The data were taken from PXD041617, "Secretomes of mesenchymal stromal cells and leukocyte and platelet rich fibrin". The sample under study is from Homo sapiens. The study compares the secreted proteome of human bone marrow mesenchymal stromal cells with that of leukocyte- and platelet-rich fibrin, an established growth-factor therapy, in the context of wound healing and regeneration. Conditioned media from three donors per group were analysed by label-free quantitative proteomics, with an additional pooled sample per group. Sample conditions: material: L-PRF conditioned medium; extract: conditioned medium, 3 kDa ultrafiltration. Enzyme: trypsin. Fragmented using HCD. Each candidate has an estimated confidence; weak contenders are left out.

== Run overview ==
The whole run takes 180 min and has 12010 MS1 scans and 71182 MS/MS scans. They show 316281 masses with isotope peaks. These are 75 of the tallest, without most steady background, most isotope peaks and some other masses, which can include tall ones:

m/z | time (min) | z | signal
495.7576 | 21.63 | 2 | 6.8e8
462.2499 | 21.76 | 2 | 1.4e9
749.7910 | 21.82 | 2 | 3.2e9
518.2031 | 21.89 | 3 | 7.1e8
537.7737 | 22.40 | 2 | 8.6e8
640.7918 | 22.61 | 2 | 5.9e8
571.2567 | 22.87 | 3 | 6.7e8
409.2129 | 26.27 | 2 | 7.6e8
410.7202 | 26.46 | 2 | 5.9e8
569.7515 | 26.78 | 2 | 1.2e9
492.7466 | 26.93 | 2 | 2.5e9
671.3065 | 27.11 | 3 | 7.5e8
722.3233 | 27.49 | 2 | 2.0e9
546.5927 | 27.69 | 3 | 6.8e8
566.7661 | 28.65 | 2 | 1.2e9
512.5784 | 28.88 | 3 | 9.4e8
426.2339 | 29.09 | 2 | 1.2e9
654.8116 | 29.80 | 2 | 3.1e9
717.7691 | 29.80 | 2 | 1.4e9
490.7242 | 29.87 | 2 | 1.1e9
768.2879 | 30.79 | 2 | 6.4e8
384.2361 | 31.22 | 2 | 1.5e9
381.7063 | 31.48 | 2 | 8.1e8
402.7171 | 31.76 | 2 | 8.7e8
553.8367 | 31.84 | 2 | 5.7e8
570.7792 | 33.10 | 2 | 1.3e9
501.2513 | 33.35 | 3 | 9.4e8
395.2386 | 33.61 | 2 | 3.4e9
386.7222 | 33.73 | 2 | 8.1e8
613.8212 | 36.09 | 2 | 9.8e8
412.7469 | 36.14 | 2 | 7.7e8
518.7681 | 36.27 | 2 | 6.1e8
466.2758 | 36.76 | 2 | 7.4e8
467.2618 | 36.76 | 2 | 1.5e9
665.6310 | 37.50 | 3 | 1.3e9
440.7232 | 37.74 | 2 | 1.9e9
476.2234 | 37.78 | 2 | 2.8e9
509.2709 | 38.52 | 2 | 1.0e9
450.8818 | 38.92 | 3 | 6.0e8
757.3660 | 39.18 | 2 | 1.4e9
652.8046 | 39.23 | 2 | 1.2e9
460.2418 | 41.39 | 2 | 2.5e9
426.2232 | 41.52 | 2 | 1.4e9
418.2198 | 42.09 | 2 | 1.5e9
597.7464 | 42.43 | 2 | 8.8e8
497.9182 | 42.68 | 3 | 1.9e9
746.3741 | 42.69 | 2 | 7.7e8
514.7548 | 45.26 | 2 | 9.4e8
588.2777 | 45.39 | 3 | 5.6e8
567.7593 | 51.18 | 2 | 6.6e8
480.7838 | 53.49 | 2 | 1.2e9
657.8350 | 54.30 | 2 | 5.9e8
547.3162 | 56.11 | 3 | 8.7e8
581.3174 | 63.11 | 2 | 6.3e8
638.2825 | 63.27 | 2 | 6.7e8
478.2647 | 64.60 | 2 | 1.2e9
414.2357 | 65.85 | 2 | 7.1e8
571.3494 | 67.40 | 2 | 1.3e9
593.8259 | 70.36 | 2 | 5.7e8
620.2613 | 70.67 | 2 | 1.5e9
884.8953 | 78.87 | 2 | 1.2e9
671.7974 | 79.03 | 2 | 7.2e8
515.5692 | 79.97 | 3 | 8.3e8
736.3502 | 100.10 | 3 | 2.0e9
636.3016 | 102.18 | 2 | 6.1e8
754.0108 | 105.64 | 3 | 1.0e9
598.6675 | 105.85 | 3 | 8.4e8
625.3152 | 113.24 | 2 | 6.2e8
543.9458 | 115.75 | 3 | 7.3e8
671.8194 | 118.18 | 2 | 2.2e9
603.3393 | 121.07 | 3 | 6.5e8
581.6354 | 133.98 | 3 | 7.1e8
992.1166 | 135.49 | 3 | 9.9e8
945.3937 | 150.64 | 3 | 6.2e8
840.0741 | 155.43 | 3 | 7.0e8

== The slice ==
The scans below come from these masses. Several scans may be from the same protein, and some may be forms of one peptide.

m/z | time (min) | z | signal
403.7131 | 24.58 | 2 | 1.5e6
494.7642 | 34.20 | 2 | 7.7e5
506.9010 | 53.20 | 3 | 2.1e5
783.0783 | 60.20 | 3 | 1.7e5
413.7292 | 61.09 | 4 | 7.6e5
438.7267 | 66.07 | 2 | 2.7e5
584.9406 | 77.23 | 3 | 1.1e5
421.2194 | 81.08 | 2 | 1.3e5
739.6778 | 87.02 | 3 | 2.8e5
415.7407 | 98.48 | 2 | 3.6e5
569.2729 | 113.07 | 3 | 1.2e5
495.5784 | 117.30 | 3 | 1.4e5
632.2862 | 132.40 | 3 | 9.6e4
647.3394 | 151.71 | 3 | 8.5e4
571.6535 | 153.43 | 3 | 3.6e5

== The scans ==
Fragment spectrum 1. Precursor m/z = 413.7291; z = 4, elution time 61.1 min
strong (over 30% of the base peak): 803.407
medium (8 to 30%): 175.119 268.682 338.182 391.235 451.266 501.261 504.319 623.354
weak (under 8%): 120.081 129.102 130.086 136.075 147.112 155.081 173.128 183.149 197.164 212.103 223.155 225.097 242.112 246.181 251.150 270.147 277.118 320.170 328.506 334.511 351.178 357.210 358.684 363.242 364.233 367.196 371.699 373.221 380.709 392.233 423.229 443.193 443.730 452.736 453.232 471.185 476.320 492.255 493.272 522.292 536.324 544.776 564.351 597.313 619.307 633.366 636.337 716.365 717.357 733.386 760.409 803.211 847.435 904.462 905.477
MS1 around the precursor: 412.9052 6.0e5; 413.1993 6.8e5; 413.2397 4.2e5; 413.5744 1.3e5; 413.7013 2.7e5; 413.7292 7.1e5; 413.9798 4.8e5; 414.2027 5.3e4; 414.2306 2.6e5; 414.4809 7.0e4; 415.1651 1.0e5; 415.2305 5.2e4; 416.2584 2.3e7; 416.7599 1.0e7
Fragment annotation: 120.081: immonium F, 173.128: a(2), 175.119: y(1), 242.112: internal SPG, 320.170: b(3)-H2O, 334.511: y(9)^3+, 338.182: b(3), 364.233: internal LHL, 371.699: y(6)-H2O^2+, 380.709: y(6)^2+, 443.730: y(8)-H2O^2+, 451.266: b(4), 452.736: y(8)^2+, 492.255: y(9)-H2O^2+, 501.261: y(9)^2+, 522.292: y(14)^3+, 536.324: y(4), 544.776: y(10)^2+, 564.351: b(5), 623.354: y(5), 633.366: b(6)-H2O, 760.409: y(6), 847.435: y(7), 904.462: y(8)
Match: SLHLLSPGSHSLFTR [0.99]
From: Cholinesterase (BCHE, P06276)

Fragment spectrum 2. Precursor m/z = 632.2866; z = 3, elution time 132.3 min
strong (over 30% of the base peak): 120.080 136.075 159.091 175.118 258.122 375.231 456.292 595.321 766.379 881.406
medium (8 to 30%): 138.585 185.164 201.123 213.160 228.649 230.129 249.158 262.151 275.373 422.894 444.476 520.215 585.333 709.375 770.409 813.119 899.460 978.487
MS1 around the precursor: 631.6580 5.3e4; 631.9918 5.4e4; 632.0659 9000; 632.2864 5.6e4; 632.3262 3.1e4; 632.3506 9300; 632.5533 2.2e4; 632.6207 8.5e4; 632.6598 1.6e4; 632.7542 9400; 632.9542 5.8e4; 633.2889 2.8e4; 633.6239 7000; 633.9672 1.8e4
Fragment annotation: 120.080: immonium F, 136.075: immonium Y, 159.091: immonium W, 175.118: y(1), 201.123: internal IS, 230.129: a(2), 258.122: b(2), 262.151: y(2), 375.231: y(3), 595.321: y(5), 766.379: y(7), 881.406: y(8)
Match: WAFSMYDLDGNGYISR [0.99]
From: Hippocalcin-like protein 1 (HPCAL1, P37235) (or a close relative)
Apparently also in the isolation window: LVSWYTLMEGQEPIAR (3+, m/z 631.66): 213.160: b(2), 456.292: y(4), 585.333: y(5), 770.409: y(7), 899.460: y(8)

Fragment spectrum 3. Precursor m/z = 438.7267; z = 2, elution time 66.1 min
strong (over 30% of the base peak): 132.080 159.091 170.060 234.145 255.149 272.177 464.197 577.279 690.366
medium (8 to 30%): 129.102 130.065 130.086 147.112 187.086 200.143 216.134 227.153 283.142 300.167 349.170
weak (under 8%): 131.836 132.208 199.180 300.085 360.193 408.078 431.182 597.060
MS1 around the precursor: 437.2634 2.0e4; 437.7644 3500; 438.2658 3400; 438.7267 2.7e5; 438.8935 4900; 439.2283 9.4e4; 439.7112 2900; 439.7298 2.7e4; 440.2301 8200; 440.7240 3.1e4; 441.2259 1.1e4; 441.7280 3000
Fragment annotation: 129.102: y(1)-H2O, 130.086: y(1)-NH3, 147.112: y(1), 159.091: immonium W, 216.134: y(2)-H2O, 234.145: y(2), 272.177: a(2), 300.167: b(2), 349.170: y(3), 464.197: y(4), 577.279: y(5), 690.366: y(6)
Match: WLLDDSK [0.99]
From: Cytoplasmic protein NCK2 (NCK2, O43639) (or a close relative)

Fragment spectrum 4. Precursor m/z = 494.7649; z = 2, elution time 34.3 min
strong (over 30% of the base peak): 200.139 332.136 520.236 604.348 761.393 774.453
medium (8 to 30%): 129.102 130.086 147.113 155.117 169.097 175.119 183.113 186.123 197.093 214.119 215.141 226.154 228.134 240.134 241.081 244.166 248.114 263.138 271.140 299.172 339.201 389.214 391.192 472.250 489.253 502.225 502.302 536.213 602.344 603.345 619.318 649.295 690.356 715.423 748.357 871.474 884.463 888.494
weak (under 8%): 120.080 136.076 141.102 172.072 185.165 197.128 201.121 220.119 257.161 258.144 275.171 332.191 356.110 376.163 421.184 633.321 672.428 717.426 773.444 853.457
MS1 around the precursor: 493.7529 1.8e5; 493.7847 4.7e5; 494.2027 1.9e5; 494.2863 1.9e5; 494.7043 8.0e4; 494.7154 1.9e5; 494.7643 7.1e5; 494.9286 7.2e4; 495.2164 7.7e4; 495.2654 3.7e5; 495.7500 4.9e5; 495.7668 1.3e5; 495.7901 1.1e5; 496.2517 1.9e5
Fragment annotation: 120.080: immonium F, 129.102: y(1)-H2O, 130.086: y(1)-NH3, 147.113: y(1), 200.139: a(2), 226.154: y(2)-H2O, 228.134: b(2), 244.166: y(2), 299.172: b(3), 376.163: internal FGGN, 472.250: y(5), 619.318: y(6), 690.356: y(7), 761.393: y(8)
Match: NIAAFGGNPK [0.95]
From: Cholinesterase (BCHE, P06276)

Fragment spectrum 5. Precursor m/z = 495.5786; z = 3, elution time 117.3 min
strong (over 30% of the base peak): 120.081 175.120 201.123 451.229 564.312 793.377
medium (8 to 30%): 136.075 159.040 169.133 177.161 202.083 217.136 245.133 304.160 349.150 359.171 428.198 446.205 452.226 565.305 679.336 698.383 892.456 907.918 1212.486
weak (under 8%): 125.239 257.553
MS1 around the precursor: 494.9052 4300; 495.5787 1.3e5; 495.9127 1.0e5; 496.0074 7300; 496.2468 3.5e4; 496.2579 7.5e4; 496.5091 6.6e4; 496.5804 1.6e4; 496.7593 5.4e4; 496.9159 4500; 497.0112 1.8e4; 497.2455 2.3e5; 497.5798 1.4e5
Fragment annotation: 120.081: immonium F, 175.120: y(1), 202.083: internal NS, 217.136: a(2), 245.133: b(2), 304.160: y(2), 349.150: internal NSF, 359.171: b(3), 428.198: b(4)-H2O, 446.205: b(4), 451.229: y(3), 564.312: y(4), 679.336: y(5), 793.377: y(6), 892.456: y(7)
Match: IMNSFVNDIFER [0.99]
From: Histone H2B type 1-D (H2BC5, P58876) (or a close relative)

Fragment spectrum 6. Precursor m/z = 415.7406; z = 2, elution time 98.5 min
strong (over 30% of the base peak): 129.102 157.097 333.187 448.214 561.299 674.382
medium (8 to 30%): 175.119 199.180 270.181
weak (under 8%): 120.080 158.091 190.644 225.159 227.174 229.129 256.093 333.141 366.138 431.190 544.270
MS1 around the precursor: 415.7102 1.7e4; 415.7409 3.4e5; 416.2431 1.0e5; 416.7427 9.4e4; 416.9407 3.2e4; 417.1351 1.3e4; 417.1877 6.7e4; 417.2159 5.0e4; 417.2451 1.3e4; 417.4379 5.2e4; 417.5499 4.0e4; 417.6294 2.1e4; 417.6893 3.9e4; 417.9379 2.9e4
Fragment annotation: 129.102: a(2), 157.097: b(2), 199.180: internal LL-CO, 227.174: internal LL, 270.181: b(3), 431.190: y(3)-NH3, 448.214: y(3), 544.270: y(4)-NH3, 561.299: y(4), 674.382: y(5)
Match: GVLLWDK [0.60]
From: 5'-nucleotidase domain-containing protein 3 (NT5DC3, Q86UY8), if the peptide is right

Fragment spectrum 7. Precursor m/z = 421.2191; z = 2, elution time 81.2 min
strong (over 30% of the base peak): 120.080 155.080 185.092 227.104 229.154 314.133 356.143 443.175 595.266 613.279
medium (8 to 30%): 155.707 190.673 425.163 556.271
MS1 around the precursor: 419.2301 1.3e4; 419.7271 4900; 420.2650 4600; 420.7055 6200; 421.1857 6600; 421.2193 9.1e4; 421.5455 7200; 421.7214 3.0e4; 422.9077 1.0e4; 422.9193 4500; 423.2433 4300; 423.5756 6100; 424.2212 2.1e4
Fragment annotation: 227.104: b(2), 229.154: y(2), 356.143: b(3), 595.266: b(5)-H2O, 613.279: b(5)
Match: EPEEKPL [0.65]
From: Cyclic nucleotide-gated channel beta-3 (CNGB3, Q9NQW8), if the peptide is right

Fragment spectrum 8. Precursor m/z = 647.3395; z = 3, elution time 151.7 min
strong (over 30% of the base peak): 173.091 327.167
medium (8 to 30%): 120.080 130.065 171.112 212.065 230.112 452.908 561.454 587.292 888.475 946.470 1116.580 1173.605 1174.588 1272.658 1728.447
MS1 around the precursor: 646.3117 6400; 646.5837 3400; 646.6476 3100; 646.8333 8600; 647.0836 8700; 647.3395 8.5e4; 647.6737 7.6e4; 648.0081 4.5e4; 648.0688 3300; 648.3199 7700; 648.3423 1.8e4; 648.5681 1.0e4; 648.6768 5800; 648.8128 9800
Fragment annotation: 120.080: immonium F, 171.112: b(2), 173.091: y(2), 230.112: y(3), 327.167: y(4), 888.475: b(7), 1116.580: b(9), 1173.605: b(10), 1272.658: b(11)
Match: VALFRDWIDGVLNNPGPG [0.90]
From: Azurocidin (AZU1, P20160)

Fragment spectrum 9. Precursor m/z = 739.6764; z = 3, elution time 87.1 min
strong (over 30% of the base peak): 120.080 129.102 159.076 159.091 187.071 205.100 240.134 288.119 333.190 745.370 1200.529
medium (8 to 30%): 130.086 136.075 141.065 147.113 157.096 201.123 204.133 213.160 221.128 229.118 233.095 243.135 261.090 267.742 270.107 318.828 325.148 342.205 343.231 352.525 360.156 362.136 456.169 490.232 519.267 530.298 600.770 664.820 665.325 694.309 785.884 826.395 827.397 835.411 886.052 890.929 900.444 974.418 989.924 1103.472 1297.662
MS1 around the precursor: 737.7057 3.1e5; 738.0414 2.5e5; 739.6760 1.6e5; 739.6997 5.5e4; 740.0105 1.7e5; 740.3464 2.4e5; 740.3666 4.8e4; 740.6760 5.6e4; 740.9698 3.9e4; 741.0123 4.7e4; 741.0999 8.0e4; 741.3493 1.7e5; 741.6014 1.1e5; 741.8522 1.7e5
Fragment annotation: 129.102: y(1)-H2O, 130.086: y(1)-NH3, 147.113: y(1), 159.076: a(2), 159.091: immonium W, 187.071: b(2), 201.123: internal EV-CO, 205.100: internal TM-CO, 213.160: internal VI, 229.118: internal EV, 233.095: internal TM, 243.135: internal IE, 261.090: internal ME, 270.107: b(3)-H2O, 288.119: b(3), 333.190: y(2), 342.205: internal EVI, 360.156: internal MEV, 362.136: internal ETM, 456.169: internal PEND, 519.267: y(3), 600.770: y(9)^2+, 664.820: y(10)^2+, 665.325: y(10)^2+ M+1, 745.370: y(5), 785.884: y(12)^2+, 826.395: y(13)-H2O^2+, 835.411: y(13)^2+, 890.929: y(14)-H2O^2+, 974.418: y(7), 1103.472: y(8), 1200.529: y(9)
Match: GETMEVIEKPENDPEWWK [0.99]
From: Cytoplasmic protein NCK2 (NCK2, O43639)

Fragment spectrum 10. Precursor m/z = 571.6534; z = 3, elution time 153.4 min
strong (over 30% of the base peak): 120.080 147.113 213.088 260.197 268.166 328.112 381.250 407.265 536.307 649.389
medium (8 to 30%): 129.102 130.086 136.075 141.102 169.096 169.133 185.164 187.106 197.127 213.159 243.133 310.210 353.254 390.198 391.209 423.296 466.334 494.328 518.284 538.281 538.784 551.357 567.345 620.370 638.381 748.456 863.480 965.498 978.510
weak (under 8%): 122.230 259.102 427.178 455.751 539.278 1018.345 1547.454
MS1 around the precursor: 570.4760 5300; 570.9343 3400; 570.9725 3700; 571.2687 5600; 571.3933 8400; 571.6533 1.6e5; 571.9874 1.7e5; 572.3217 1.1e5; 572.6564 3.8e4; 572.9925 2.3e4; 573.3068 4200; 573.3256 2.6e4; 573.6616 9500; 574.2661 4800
Fragment annotation: 120.080: immonium F, 129.102: y(1)-H2O, 130.086: y(1)-NH3, 141.102: a(2), 147.113: y(1), 169.096: b(2), 169.133: internal PV-CO, 185.164: internal VI-CO, 197.127: internal PV, 213.088: internal PD, 213.159: internal VI, 243.133: internal LE, 260.197: y(2), 268.166: b(3), 310.210: internal PVI, 328.112: internal PDD, 353.254: a(4), 381.250: b(4), 390.198: internal LEF, 407.265: y(3), 423.296: internal PVIL, 427.178: internal PDDV, 466.334: a(5), 494.328: b(5), 536.307: y(4), 538.281: y(9)^2+, 538.784: y(9)^2+ M+1, 551.357: b(6), 567.345: internal PVILGS, 620.370: b(7)-H2O, 638.381: b(7), 649.389: y(5), 748.456: y(6), 863.480: y(7), 965.498: b(10), 978.510: y(8)
Match: APVILGSPDDVLEFLK [0.98]
From: Fructose-1,6-bisphosphatase 1 (FBP1, P09467)

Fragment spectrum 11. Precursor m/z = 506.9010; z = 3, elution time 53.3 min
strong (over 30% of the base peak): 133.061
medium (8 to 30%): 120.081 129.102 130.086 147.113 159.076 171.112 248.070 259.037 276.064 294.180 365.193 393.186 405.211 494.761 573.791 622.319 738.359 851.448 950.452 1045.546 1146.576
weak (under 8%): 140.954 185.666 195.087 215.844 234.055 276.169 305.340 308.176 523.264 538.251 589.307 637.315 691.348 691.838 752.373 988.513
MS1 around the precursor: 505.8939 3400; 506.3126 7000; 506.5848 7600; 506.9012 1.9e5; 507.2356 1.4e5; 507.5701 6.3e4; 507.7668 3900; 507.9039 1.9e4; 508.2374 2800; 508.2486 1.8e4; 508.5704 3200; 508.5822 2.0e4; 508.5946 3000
Fragment annotation: 120.081: immonium F, 129.102: y(1)-H2O, 130.086: y(1)-NH3, 147.113: y(1), 159.076: internal TG, 195.087: internal GH, 248.070: a(2), 276.064: b(2), 276.169: y(2)-H2O, 294.180: y(2), 393.186: internal PTGH, 405.211: y(3)-H2O, 494.761: y(8)^2+, 523.264: y(9)^2+, 538.251: y(4), 573.791: y(10)^2+, 622.319: y(11)^2+, 637.315: y(5), 738.359: y(6), 851.448: y(7), 988.513: y(8), 1045.546: y(9), 1146.576: y(10)
Match: DC[Carbamidomethyl]PTGHLTVDEFK [0.99]
From: Hippocalcin-like protein 1 (HPCAL1, P37235)

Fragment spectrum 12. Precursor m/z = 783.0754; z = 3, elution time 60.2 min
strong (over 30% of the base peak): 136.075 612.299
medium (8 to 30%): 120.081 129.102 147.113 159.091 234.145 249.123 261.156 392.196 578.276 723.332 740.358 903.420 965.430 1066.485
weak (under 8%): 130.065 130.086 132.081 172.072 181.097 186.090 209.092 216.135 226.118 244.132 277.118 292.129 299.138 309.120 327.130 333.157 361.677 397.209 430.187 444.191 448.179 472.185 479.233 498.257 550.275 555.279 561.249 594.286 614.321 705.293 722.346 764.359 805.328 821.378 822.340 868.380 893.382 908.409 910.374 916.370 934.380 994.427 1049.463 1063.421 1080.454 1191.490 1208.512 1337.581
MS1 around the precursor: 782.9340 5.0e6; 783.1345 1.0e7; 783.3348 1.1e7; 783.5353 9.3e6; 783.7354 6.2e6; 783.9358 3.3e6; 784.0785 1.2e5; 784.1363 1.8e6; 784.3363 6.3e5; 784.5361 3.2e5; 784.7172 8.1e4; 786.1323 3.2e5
Fragment annotation: nothing assigned
Match: unassigned

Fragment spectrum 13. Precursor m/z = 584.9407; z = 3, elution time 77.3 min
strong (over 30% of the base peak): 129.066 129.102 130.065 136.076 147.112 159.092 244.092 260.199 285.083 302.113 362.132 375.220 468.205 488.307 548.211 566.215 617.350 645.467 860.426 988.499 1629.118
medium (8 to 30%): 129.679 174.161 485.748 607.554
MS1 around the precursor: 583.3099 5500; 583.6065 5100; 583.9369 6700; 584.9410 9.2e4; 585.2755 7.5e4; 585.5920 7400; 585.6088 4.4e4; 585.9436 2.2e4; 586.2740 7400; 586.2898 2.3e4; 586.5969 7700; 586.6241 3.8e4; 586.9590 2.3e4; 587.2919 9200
Fragment annotation: 129.102: y(1)-H2O, 136.076: immonium Y, 147.112: y(1), 159.092: immonium W, 244.092: internal QD, 260.199: y(2), 302.113: b(2), 375.220: y(3), 485.748: y(8)-H2O^2+, 488.307: y(4), 548.211: b(4)-H2O, 566.215: b(4), 617.350: y(5), 860.426: y(7), 988.499: y(8)
Match: WDYTAQQDQELDIK [0.99]
From: Cytoplasmic protein NCK2 (NCK2, O43639)

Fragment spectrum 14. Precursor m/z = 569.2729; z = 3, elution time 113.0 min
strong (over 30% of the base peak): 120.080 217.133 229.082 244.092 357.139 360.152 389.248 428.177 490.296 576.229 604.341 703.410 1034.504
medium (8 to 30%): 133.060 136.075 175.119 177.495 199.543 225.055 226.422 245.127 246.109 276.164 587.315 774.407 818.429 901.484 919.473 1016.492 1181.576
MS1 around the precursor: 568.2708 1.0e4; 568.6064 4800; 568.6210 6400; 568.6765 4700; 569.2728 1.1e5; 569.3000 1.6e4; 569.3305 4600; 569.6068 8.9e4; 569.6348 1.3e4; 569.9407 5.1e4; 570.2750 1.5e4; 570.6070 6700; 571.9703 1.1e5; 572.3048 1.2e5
Fragment annotation: 120.080: immonium F, 175.119: y(1), 217.133: internal PF-CO, 229.082: b(2), 244.092: internal DQ, 245.127: internal PF, 276.164: y(2), 357.139: b(3), 360.152: internal PFD, 389.248: y(3), 428.177: b(4), 490.296: y(4), 576.229: internal PFDTD, 587.315: y(5)-NH3, 604.341: y(5), 703.410: y(6), 818.429: y(7), 901.484: y(8)-H2O, 919.473: y(8), 1016.492: y(9)-H2O, 1034.504: y(9), 1181.576: y(10)
Match: [Acetyl]-ADQAPFDTDVNTLTR [0.99]
From: Fructose-1,6-bisphosphatase 1 (FBP1, P09467)

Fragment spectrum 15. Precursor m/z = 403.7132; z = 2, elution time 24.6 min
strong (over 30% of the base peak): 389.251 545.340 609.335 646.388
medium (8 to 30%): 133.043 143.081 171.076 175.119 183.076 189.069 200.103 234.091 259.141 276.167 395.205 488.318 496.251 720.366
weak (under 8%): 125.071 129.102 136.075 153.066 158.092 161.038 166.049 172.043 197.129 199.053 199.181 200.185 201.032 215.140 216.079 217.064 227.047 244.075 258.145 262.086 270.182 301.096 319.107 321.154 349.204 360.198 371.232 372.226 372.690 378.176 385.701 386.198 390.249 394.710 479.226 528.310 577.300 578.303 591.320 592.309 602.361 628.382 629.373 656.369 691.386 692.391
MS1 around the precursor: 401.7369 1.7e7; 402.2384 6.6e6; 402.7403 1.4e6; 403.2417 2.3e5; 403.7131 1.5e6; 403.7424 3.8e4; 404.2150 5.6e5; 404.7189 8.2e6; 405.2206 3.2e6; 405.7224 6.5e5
Fragment annotation: 133.043: a(1), 158.092: y(1)-NH3, 175.119: y(1), 197.129: internal LT-H2O, 215.140: internal LT, 234.091: a(2), 244.075: b(2)-H2O, 258.145: internal TGV, 259.141: y(2)-NH3, 262.086: b(2), 270.182: internal GVL, 276.167: y(2), 301.096: b(3)-H2O, 319.107: b(3), 371.232: internal TGVL, 372.226: y(3)-NH3, 389.251: y(3), 394.710: parent-H2O^2+, 488.318: y(4), 528.310: y(5)-NH3, 545.340: y(5), 628.382: y(6)-H2O, 646.388: y(6)
Match: C[Carbamidomethyl]TGVLTR [0.99]
From: Azurocidin (AZU1, P20160)

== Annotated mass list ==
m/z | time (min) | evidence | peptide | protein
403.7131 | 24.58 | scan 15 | C[Carbamidomethyl]TGVLTR | AZU1
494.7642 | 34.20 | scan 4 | NIAAFGGNPK | BCHE
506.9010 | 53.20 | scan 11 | DC[Carbamidomethyl]PTGHLTVDEFK | HPCAL1
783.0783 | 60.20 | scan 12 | unknown | -
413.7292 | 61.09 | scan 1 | SLHLLSPGSHSLFTR | BCHE
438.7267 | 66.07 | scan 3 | WLLDDSK | NCK2 (or a close relative)
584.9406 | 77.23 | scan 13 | WDYTAQQDQELDIK | NCK2
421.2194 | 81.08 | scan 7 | EPEEKPL (uncertain) | CNGB3, if the peptide is right
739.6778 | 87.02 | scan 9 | GETMEVIEKPENDPEWWK | NCK2
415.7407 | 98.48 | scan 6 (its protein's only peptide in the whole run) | GVLLWDK (uncertain) | NT5DC3, if the peptide is right (rests on one peptide)
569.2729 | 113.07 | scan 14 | [Acetyl]-ADQAPFDTDVNTLTR | FBP1
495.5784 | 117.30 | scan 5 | IMNSFVNDIFER | H2BC5 (or a close relative)
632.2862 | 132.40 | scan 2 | WAFSMYDLDGNGYISR | HPCAL1 (or a close relative)
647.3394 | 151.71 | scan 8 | VALFRDWIDGVLNNPGPG | AZU1
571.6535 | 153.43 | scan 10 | APVILGSPDDVLEFLK | FBP1

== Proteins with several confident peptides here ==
- Scans 1 and 4: 2 peptides of Cholinesterase (BCHE, P06276). These scans cover residues 209-218 and 233-247 of its 602 residues.
- Scans 2 and 11: 2 peptides of Hippocalcin-like protein 1 (HPCAL1, P37235). These scans cover residues 37-49 and 103-118 of its 193 residues. 1 of the peptides could also come from a close relative.
- Scans 3, 9 and 13: 3 peptides of Cytoplasmic protein NCK2 (NCK2, O43639). These scans cover residues 11-24, 30-36 and 219-236 of its 380 residues. 1 of the peptides could also come from a close relative.
- Scans 8 and 15: 2 peptides of Azurocidin (AZU1, P20160). These scans cover residues 186-192 and 232-249 of its 251 residues.
- Scans 10 and 14: 2 peptides of Fructose-1,6-bisphosphatase 1 (FBP1, P09467). These scans cover residues 2-16 and 315-330 of its 338 residues.